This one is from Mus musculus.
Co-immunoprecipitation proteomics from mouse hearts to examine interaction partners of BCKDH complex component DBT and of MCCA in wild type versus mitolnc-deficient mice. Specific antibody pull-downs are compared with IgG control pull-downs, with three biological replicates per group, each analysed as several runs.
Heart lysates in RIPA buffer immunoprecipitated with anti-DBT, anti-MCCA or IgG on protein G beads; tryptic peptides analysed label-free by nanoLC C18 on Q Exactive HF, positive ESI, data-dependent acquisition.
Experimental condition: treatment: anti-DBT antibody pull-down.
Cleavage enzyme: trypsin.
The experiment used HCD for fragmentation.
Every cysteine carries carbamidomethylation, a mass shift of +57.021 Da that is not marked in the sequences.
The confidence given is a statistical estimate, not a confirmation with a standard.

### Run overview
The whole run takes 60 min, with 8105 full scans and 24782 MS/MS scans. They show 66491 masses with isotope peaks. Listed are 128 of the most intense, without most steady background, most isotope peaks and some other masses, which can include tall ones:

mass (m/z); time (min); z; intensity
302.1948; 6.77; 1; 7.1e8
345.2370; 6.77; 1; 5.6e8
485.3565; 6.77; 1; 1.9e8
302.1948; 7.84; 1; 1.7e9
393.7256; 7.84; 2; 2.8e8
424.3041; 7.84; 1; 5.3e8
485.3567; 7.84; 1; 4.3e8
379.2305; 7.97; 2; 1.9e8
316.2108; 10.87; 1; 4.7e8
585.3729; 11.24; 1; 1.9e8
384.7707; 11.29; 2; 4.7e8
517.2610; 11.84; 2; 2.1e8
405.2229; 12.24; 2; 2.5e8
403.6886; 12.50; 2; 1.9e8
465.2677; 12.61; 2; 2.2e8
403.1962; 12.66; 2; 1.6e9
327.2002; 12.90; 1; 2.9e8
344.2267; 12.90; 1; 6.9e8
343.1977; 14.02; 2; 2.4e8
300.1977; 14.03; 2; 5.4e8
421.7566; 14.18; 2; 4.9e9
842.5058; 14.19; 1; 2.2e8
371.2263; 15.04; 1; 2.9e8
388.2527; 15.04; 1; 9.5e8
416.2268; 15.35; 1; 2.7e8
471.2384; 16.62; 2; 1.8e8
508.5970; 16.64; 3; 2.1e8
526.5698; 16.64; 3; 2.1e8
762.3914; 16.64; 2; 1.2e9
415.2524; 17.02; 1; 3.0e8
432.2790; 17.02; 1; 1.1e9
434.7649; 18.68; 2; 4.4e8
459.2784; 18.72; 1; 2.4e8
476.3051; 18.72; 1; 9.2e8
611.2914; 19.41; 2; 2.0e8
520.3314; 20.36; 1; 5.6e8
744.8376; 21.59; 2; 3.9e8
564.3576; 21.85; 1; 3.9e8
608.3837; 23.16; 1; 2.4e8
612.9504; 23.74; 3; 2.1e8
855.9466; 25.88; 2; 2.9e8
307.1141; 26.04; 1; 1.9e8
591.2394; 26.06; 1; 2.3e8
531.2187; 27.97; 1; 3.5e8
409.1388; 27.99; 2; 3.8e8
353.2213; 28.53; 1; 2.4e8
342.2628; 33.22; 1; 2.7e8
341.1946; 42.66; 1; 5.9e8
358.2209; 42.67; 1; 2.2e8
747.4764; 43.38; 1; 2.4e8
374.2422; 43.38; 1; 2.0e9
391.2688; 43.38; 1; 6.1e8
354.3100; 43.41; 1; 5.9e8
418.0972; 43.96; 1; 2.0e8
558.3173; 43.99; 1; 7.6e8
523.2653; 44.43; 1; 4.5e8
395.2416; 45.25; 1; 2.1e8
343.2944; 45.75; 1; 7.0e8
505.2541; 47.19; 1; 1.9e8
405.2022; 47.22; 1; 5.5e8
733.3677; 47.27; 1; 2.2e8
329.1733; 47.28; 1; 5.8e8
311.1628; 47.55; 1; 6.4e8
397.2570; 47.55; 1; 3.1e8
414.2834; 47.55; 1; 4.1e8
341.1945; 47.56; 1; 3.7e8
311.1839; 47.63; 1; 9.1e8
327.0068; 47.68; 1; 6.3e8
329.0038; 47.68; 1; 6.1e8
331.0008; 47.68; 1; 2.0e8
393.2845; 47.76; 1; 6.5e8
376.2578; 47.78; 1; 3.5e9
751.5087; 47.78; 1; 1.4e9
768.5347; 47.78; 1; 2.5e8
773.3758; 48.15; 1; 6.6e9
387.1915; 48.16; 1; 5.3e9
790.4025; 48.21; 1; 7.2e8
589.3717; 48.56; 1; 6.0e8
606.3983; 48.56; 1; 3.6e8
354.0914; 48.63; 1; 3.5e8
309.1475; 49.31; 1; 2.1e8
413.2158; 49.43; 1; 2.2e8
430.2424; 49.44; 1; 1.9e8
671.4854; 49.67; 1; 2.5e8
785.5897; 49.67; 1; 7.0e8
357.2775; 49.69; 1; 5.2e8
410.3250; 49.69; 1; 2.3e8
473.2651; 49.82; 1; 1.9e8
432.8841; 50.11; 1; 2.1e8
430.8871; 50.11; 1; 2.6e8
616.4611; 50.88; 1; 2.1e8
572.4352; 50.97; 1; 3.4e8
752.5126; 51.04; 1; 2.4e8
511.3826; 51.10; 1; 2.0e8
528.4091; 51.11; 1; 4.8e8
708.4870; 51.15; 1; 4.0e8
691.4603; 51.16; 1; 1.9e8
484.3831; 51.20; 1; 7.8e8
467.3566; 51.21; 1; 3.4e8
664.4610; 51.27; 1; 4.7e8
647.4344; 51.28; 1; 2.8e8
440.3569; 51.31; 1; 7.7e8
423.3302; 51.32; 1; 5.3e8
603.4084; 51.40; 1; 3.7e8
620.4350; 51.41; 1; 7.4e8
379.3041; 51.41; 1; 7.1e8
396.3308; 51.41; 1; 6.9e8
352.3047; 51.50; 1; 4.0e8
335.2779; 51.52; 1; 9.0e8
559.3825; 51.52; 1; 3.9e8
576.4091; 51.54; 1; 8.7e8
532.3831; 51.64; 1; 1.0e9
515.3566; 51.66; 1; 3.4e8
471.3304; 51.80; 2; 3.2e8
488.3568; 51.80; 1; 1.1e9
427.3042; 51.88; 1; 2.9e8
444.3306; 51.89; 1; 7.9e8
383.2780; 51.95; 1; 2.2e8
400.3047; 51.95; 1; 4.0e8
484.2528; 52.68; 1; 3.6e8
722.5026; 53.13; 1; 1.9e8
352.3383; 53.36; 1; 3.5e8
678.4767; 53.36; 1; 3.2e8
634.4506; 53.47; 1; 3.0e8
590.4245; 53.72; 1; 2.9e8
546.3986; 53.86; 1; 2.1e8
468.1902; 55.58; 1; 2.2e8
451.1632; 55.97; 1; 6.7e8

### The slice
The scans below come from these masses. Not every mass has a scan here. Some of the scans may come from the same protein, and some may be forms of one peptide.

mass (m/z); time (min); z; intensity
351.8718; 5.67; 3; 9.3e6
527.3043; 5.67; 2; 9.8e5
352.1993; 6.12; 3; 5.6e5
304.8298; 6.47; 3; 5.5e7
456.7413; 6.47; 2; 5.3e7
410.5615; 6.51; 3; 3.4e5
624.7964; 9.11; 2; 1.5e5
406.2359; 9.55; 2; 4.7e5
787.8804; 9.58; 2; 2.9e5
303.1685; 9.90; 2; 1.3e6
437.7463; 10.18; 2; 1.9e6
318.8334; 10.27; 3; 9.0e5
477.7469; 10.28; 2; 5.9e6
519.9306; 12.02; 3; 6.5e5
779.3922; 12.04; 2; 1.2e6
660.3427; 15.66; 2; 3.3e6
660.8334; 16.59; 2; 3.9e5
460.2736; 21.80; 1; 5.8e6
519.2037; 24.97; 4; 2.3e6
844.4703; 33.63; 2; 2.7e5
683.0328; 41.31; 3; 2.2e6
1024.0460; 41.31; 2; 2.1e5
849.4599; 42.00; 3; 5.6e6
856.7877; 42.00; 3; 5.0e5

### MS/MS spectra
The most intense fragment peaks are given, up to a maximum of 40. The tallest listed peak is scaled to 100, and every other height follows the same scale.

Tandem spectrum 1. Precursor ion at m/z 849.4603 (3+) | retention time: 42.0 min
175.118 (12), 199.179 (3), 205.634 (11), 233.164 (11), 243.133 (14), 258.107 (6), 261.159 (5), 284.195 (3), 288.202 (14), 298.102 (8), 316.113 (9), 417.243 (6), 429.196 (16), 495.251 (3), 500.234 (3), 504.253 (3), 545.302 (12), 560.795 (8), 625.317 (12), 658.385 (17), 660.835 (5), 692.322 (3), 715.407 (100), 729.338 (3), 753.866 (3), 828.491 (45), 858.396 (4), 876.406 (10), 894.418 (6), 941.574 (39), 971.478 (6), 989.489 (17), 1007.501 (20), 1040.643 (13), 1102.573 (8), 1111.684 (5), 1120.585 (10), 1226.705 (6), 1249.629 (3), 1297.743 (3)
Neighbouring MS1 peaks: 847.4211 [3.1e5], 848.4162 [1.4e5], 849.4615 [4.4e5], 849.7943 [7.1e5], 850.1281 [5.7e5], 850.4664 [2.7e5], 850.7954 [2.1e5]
Call: FLGGTTDTTILEADAVLLGLQEIR (0.99)
Explained peaks: {"y6": 715.407, "y7": 828.491, "y8": 941.574, "b10": 1007.501, "b10-H2O": 989.489, "y5": 658.385, "int. LEAD": 429.196, "y2": 288.202, "int. LE": 243.133, "y9": 1040.643, "y1": 175.118, "y4": 545.302, "a2": 233.164, "b11": 1120.585, "b9-H2O": 876.406, "int. EAD": 316.113, "int. EAD-H2O": 298.102, "b11-H2O": 1102.573, "b9": 894.418, "y11": 1226.705, "int. QE": 258.107, "y3": 417.243, "b2": 261.159, "y10": 1111.684, "y12": 1297.743, "b12": 1249.629, "int. AVL": 284.195, "b7": 692.322}

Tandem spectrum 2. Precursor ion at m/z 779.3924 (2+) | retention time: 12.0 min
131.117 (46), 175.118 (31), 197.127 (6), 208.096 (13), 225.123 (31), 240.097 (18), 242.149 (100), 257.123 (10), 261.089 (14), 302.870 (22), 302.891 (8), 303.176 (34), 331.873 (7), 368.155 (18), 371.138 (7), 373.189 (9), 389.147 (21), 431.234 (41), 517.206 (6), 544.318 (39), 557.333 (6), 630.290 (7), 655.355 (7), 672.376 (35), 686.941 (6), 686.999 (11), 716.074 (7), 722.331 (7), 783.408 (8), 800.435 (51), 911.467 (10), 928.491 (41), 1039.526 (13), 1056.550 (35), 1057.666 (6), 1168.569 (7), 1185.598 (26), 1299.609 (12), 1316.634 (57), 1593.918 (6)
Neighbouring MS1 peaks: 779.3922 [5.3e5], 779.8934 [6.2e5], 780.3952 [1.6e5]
Call: LQMEQQQQLQQR (0.99)
Explained peaks: {"b2": 242.149, "y10": 1316.634, "y6": 800.435, "y7": 928.491, "y3": 431.234, "y4": 544.318, "y5": 672.376, "y8": 1056.550, "y2": 303.176, "b2-NH3": 225.123, "y1": 175.118, "y9": 1185.598, "int. QME": 389.147, "int. ME": 261.089, "y8-NH3": 1039.526, "y10-NH3": 1299.609, "y7-NH3": 911.467, "int. QQ": 257.123, "b3": 373.189, "y6-NH3": 783.408, "b5": 630.290, "y9-NH3": 1168.569, "y5-NH3": 655.355, "int. QME-H2O": 371.138, "int. QMEQ": 517.206}

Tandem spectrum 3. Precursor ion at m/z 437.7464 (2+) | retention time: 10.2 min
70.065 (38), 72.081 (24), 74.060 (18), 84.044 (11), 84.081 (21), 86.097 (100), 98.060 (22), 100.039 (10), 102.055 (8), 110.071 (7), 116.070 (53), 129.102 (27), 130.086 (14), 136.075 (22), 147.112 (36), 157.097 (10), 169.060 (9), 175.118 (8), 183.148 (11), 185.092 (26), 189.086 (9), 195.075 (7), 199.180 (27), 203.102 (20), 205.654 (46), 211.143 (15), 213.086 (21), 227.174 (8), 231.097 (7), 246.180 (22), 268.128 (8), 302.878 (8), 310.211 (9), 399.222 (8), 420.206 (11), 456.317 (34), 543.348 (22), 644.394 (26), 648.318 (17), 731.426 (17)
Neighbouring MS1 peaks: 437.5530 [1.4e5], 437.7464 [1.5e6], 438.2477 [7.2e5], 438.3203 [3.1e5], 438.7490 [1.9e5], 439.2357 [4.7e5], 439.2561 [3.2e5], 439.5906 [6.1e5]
Call: IIEVSGQ[Deamidated]K (0.40)
Explained peaks: {"immonium L/I": 86.097, "y1": 147.112, "a2": 199.180, "y1-H2O": 129.102, "immonium V": 72.081, "immonium K-NH3": 84.081, "y6": 648.318, "y1-NH3": 130.086, "immonium E-H2O": 84.044, "y4": 420.206, "b2": 227.174, "immonium E": 102.055}

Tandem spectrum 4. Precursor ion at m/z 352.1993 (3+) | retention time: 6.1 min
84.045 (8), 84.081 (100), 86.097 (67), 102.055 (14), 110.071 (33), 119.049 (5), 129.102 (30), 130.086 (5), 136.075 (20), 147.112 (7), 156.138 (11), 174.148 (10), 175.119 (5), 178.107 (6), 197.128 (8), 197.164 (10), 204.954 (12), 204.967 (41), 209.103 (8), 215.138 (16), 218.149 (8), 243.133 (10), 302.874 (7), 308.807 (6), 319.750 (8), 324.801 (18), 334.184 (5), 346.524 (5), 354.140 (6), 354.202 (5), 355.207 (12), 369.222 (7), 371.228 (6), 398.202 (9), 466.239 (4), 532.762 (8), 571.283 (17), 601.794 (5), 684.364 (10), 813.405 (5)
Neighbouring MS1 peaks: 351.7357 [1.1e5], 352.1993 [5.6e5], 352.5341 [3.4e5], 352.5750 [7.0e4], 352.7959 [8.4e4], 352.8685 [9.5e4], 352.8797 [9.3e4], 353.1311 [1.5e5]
Call: KIEISQ[Deamidated]HAK (0.95)
Explained peaks: {"immonium K-NH3": 84.081, "immonium L/I": 86.097, "immonium H": 110.071, "y1-H2O": 129.102, "y5": 571.283, "immonium E": 102.055, "y3": 355.207, "y6": 684.364, "y7-H2O^2": 398.202, "immonium E-H2O": 84.045, "y2": 218.149, "y1": 147.112, "int. SQ[Deamidated]H": 354.140, "y3^2": 178.107, "b3": 371.228, "b3-NH3": 354.202, "y1-NH3": 130.086, "y7": 813.405, "prec-NH3^3": 346.524, "y4-H2O": 466.239}

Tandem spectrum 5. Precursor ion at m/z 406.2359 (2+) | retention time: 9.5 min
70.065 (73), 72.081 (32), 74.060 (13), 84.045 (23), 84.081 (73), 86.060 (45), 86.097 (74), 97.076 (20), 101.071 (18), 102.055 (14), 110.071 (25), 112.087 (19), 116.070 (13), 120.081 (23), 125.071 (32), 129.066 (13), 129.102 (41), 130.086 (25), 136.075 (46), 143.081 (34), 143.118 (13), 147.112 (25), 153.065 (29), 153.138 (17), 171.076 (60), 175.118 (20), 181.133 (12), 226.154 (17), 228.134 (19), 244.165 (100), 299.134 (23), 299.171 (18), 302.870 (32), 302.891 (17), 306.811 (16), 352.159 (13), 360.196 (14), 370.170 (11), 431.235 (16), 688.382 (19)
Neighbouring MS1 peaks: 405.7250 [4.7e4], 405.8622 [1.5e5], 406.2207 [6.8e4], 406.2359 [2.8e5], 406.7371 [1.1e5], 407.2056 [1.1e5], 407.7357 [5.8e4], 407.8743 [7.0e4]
Call: [Acetyl]-AGAGAVVPK (0.85)
Explained peaks: {"y2": 244.165, "immonium P": 70.065, "immonium K-NH3": 84.081, "b2": 171.076, "a1": 86.060, "y1-H2O": 129.102, "a2": 143.081, "immonium V": 72.081, "b2-H2O": 153.065, "y1": 147.112, "y1-NH3": 130.086, "b4": 299.134, "int. GAV": 228.134, "int. GA-CO": 101.071, "int. AGAV": 299.171, "y2-H2O": 226.154, "b5-H2O": 352.159, "int. GA": 129.066, "b5": 370.170}

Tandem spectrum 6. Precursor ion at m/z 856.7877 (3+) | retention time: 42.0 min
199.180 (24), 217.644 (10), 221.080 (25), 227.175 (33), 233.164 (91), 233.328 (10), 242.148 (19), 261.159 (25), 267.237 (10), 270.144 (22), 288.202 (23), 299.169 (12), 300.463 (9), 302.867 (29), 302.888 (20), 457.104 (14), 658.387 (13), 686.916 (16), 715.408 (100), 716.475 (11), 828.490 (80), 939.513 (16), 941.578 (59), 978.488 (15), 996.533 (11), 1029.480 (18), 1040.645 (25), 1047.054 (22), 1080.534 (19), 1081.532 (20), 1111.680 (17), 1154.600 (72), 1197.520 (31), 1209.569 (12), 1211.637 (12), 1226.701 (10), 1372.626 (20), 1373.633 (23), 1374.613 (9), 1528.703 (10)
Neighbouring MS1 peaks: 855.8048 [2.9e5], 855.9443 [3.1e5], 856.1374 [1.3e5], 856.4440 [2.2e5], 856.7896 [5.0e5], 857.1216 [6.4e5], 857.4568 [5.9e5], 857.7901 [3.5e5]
Against scan 1, the neutral mass is about 21.98 Da heavier. Shared peaks include that scan's y2, y5, y6, y7, y8, y9, y10 and y11. Shifted by that mass: scan 1's b10 to 1029.480.
Call: FLGGTTDTTILEADAVLLGLQEIR with a sodium ion in place of a proton (+21.982 Da) (unlocalised) (0.90)
Explained peaks: {"y6": 715.408, "a2": 233.164, "y7": 828.490, "y22^2": 1154.600, "y8": 941.578, "int. IL": 227.175, "b2": 261.159, "y9": 1040.645, "int. IL-CO": 199.180, "y2": 288.202, "y19^2": 1047.054, "int. LQ": 242.148, "b10": 1029.480, "y10": 1111.680, "y5": 658.387, "int. GLQ": 299.169, "y18^2": 996.533, "b15": 1528.703, "y11": 1226.701}

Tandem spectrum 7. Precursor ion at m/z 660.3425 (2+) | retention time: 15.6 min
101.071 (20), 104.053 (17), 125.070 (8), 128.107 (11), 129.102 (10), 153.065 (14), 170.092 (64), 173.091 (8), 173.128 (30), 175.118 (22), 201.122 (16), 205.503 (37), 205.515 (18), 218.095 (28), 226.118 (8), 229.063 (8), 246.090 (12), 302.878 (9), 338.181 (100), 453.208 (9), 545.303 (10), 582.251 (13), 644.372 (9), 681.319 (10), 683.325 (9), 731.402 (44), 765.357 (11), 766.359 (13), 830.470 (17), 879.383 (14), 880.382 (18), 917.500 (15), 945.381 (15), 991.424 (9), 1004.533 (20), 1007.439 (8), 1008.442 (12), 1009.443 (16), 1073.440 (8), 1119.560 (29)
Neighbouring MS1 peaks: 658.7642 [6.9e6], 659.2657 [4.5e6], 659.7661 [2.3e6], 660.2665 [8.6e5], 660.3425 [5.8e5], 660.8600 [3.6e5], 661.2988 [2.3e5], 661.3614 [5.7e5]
Call: VTDSSVSVQLRE (0.99)
Explained peaks: {"y6": 731.402, "a2": 173.128, "y10": 1119.560, "immonium Q": 101.071, "y9": 1004.533, "y7": 830.470, "b2": 201.122, "y8": 917.500, "y4": 545.303, "y5": 644.372}

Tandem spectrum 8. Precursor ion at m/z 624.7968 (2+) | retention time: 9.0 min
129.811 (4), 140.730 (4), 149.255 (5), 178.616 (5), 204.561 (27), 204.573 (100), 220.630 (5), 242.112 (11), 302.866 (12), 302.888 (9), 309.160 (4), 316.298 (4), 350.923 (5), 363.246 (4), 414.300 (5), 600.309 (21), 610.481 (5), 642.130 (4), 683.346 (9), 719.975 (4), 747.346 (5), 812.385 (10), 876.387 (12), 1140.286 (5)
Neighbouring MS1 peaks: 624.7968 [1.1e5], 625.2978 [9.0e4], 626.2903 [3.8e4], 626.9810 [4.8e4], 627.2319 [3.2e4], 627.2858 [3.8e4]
Call: ASTIEM[Oxidation]PQ[Deamidated]QAR (0.45); or ASTIEM[Oxidation]PQQ[Deamidated]AR (0.40)
Too few site-determining ions to place the modification firmly.
Explained peaks (top candidate): {"y5": 600.309, "y7": 876.387, "b3-H2O": 242.112, "y7-CH4SO": 812.385, "y6-CH4SO": 683.346, "y6": 747.346}

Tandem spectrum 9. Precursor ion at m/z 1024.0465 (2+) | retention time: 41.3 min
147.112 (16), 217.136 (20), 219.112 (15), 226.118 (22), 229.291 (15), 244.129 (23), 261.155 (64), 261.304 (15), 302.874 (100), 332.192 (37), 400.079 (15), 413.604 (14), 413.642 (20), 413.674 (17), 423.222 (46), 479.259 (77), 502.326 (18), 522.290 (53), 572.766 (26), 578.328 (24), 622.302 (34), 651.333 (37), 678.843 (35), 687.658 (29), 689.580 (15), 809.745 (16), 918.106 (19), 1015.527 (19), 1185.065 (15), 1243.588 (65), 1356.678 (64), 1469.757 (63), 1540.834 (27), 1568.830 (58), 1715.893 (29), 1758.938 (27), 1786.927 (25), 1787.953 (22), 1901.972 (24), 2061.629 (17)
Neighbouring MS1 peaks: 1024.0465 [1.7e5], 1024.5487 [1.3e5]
Call: MLAEDELRDAVLLVFANK (0.90)
Explained peaks: {"y4": 479.259, "b11": 1243.588, "b12": 1356.678, "y2": 261.155, "b13": 1469.757, "b14": 1568.830, "y3": 332.192, "b12^2": 678.843, "b11^2": 622.302, "b15": 1715.893, "a16": 1758.938, "a14": 1540.834, "b10^2": 572.766, "b16": 1786.927, "y5": 578.328, "y2-NH3": 244.129, "a2": 217.136, "prec-NH3^2": 1015.527, "y1": 147.112, "int. FA": 219.112}

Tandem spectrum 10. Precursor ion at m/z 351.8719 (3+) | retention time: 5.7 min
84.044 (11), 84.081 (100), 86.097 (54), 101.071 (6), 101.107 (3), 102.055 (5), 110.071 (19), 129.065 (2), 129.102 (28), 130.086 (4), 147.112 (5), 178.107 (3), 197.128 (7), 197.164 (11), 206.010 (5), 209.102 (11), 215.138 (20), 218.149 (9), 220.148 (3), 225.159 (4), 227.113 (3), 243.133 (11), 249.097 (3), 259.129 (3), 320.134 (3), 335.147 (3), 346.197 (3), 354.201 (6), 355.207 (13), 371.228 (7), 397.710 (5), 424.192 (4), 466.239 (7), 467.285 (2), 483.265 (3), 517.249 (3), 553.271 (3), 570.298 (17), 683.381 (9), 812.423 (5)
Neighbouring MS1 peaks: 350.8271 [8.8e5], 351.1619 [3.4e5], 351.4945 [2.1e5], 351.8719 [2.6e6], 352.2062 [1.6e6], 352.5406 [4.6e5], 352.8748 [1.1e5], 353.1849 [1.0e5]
Against scan 4, this peptide measures about 0.98 Da lighter. Shared peaks include scan 4's b3, y1, y2, y3 and y3^2. Shifted by that mass: that scan's y5 to 570.298, y6 to 683.381, y7 to 812.423.
Call: KIEISQHAK (0.99)
Explained peaks: {"immonium K-NH3": 84.081, "immonium L/I": 86.097, "y1-H2O": 129.102, "int. IE-CO": 215.138, "immonium H": 110.071, "y5": 570.298, "y3": 355.207, "int. IE": 243.133, "int. HA": 209.102, "immonium E-H2O": 84.044, "y6": 683.381, "y2": 218.149, "y4-NH3": 466.239, "b3": 371.228, "b3-NH3": 354.201, "immonium Q": 101.071, "y1": 147.112, "y7": 812.423, "immonium E": 102.055, "y7-H2O^2": 397.710, "int. SQHA": 424.192, "y1-NH3": 130.086, "b2-NH3": 225.159, "y3^2": 178.107, "y5-NH3": 553.271, "prec-NH3^3": 346.197, "a1": 101.107, "y4": 483.265, "b4-NH3": 467.285}

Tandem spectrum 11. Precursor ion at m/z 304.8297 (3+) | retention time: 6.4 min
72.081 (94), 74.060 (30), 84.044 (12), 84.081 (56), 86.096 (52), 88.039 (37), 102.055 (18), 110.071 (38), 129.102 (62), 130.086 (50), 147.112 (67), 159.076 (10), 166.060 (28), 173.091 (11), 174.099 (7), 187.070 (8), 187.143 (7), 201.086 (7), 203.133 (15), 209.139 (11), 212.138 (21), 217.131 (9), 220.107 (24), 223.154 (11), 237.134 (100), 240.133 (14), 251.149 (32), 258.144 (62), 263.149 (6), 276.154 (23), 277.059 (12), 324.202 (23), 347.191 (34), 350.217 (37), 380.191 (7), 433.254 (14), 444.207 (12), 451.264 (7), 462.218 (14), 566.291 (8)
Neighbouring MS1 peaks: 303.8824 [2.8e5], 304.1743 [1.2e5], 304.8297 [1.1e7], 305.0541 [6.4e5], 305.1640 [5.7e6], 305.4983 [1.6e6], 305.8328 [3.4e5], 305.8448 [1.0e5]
Call: VHLTDAEK (0.99)
Explained peaks: {"b2": 237.134, "immonium V": 72.081, "y1": 147.112, "y2-H2O": 258.144, "y1-H2O": 129.102, "immonium K-NH3": 84.081, "immonium L/I": 86.096, "y1-NH3": 130.086, "immonium H": 110.071, "immonium D": 88.039, "b3": 350.217, "y3": 347.191, "int. HL": 251.149, "y1^2": 74.060, "y2": 276.154, "immonium E": 102.055, "y4": 462.218, "b4-H2O": 433.254, "immonium E-H2O": 84.044, "y4-H2O": 444.207, "int. HL-CO": 223.154, "int. AE-CO": 173.091, "a2": 209.139, "int. DA-CO": 159.076, "b4-H2O^2": 217.131, "int. DA": 187.070, "b5": 566.291, "b4": 451.264, "y3^2": 174.099, "int. AE": 201.086}

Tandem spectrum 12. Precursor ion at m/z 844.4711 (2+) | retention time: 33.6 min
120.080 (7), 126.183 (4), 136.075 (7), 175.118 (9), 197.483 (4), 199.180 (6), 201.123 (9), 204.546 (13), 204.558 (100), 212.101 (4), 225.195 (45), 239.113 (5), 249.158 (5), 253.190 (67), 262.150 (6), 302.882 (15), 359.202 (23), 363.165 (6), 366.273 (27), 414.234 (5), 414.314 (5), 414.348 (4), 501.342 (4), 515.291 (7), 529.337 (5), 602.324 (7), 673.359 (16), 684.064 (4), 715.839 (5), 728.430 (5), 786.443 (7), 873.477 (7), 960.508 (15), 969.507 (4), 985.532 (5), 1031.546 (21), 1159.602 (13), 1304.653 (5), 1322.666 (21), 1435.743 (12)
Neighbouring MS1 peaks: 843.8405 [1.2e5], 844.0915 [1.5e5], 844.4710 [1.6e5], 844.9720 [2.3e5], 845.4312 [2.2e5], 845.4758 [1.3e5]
Call: SIAAATSALVKAASAAQR as its M+1 isotope (0.25); or SIAAATSALVKAASAAQ[Deamidated]R (0.20)
Either deamidation, or the instrument picked a heavier isotope.
Explained peaks (top candidate): {"b8": 673.359, "b2": 201.123, "y1": 175.118, "b9": 786.443, "b7": 602.324, "b6": 515.291, "b5": 414.234}

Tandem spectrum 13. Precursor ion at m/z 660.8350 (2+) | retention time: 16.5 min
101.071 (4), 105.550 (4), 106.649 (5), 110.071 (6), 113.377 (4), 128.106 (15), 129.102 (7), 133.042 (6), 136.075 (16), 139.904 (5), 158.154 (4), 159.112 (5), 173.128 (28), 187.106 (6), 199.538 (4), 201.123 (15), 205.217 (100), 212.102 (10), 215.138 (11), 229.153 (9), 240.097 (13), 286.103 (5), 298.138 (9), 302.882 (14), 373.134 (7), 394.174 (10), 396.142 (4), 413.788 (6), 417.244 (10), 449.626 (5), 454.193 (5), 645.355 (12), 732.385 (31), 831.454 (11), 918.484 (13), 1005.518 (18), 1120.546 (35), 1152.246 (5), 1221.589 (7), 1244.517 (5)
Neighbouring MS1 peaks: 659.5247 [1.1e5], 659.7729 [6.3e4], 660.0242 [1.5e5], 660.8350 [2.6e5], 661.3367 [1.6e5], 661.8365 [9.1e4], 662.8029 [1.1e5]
Compared with scan 7, this peptide measures about 0.99 Da heavier. Recurring here: scan 7's b2. Moved by the same mass: that scan's y5 to 645.355, y6 to 732.385, y7 to 831.454, y8 to 918.484, y9 to 1005.518.
Call: VTDSSVSVQ[Deamidated]LRE (0.98)
Explained peaks: {"y10": 1120.546, "y6": 732.385, "a2": 173.128, "y9": 1005.518, "b2": 201.123, "y8": 918.484, "y5": 645.355, "y7": 831.454, "y3": 417.244, "b3-H2O": 298.138, "y11": 1221.589}

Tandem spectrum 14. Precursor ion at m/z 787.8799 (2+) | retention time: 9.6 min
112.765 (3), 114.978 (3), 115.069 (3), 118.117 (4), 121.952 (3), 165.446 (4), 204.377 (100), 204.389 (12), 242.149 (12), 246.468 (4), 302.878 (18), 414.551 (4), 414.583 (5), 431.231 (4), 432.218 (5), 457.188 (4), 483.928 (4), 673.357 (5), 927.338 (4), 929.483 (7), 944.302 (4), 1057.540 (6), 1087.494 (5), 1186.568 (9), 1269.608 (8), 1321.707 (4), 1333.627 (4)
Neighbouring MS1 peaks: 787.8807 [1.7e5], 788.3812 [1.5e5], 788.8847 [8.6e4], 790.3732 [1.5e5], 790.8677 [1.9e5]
Call: LQM[Oxidation]EQQQQLQ[Deamidated]QR (0.40); or LQM[Oxidation]EQQQQLQQ[Deamidated]R (0.35); or LQM[Oxidation]EQQQQ[Deamidated]LQQR (0.20)
Too few site-determining ions to place the modification firmly.
Explained peaks (top candidate): {"b2": 242.149, "y9": 1186.568, "y10-CH4SO": 1269.608, "y7": 929.483, "y8": 1057.540, "y3": 432.218, "y5": 673.357, "y10": 1333.627}

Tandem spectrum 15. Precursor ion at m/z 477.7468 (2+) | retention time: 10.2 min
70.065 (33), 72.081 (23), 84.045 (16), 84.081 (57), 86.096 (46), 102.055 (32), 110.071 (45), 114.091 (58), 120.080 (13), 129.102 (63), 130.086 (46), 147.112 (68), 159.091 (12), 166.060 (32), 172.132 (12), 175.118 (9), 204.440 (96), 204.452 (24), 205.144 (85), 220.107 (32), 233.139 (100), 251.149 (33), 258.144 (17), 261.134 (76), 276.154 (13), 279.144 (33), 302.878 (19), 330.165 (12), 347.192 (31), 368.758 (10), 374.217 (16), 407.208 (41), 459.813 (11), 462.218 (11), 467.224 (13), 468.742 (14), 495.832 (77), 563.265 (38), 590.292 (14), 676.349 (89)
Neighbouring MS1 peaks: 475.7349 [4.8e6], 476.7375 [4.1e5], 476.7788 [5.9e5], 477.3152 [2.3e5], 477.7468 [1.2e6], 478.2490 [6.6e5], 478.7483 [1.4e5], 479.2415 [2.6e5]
Compared with scan 11, the neutral mass is about 42.01 Da heavier. Shared peaks include scan 11's y1, y2, y3 and y4. Shifted by that mass: scan 11's b2 to 279.144.
Call: [Acetyl]-VHLTDAEK (0.99)
Explained peaks: {"y6": 676.349, "b2-H2O": 261.134, "y1": 147.112, "y1-H2O": 129.102, "a1": 114.091, "immonium K-NH3": 84.081, "y1-NH3": 130.086, "immonium L/I": 86.096, "immonium H": 110.071, "y7^2": 407.208, "y5": 563.265, "a2": 251.149, "b2": 279.144, "immonium E": 102.055, "y3": 347.192, "immonium V": 72.081, "y2-H2O": 258.144, "immonium E-H2O": 84.045, "b3-H2O": 374.217, "prec-H2O^2": 468.742, "b5-H2O": 590.292, "int. HLTD": 467.224, "y2": 276.154, "y3-NH3": 330.165, "y4": 462.218}

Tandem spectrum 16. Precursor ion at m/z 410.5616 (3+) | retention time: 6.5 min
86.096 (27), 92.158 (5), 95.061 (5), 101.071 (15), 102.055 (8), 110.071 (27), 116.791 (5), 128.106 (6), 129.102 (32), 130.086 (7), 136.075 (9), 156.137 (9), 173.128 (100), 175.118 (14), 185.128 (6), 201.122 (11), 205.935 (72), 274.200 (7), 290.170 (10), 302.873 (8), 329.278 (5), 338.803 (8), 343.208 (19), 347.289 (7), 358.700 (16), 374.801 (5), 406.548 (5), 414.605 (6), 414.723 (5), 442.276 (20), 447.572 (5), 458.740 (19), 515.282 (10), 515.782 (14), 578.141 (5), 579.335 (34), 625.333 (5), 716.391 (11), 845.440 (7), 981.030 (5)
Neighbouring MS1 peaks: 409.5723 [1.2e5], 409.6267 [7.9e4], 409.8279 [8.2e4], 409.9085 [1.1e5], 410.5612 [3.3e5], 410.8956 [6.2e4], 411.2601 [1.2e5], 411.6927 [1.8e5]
Call: TVIAQ[Deamidated]HHVAPR (0.99)
Explained peaks: {"a2": 173.128, "y5": 579.335, "immonium H": 110.071, "immonium L/I": 86.096, "y4": 442.276, "y3": 343.208, "y8^2": 458.740, "y6^2": 358.700, "y1": 175.118, "y6": 716.391, "b2": 201.122, "y9^2": 515.282, "y5^2": 290.170, "y7": 845.440, "int. IA": 185.128}

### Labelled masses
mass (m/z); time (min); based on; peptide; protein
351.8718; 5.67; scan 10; KIEISQHAK; Rpl37a
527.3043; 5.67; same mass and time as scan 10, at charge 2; KIEISQHAK; Rpl37a
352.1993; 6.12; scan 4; KIEISQ[Deamidated]HAK; Rpl37a
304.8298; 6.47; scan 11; VHLTDAEK; Hbb-b1 (or a close relative)
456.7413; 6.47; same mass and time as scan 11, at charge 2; VHLTDAEK; Hbb-b1 (or a close relative)
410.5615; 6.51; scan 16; TVIAQ[Deamidated]HHVAPR; Nccrp1
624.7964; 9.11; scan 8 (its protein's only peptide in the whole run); ASTIEM[Oxidation]PQ[Deamidated]QAR (site uncertain); Pln (rests on one peptide)
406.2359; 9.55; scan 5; [Acetyl]-AGAGAVVPK; Ndufs7
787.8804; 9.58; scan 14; LQM[Oxidation]EQQQQLQ[Deamidated]QR (site uncertain); Tomm22
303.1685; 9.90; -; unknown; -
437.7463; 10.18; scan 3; IIEVSGQ[Deamidated]K (only a guess); Rab14, if the peptide is right
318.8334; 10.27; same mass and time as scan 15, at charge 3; [Acetyl]-VHLTDAEK; Hbb-b1 (or a close relative)
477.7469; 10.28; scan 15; [Acetyl]-VHLTDAEK; Hbb-b1 (or a close relative)
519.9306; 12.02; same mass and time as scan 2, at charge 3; LQMEQQQQLQQR; Tomm22
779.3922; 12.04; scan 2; LQMEQQQQLQQR; Tomm22
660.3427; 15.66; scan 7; VTDSSVSVQLRE; Nccrp1
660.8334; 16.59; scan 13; VTDSSVSVQ[Deamidated]LRE; Nccrp1
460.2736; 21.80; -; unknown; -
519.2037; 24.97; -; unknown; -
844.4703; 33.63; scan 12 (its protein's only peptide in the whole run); SIAAATSALVKAASAAQR as its M+1 isotope (only a guess); Tln1, if the peptide is right (rests on one peptide)
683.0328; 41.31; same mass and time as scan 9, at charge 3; MLAEDELRDAVLLVFANK; Arf1 (or a close relative)
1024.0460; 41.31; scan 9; MLAEDELRDAVLLVFANK; Arf1 (or a close relative)
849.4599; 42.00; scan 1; FLGGTTDTTILEADAVLLGLQEIR; Mrps28
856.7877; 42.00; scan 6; FLGGTTDTTILEADAVLLGLQEIR with a sodium ion in place of a proton (+21.982 Da) (unlocalised); Mrps28

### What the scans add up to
- Scans 7, 13 and 16: 2 peptides of F-box only protein 50 (Nccrp1, G3X9C2). These scans cover residues 198-208 and 255-266 of its 266 residues.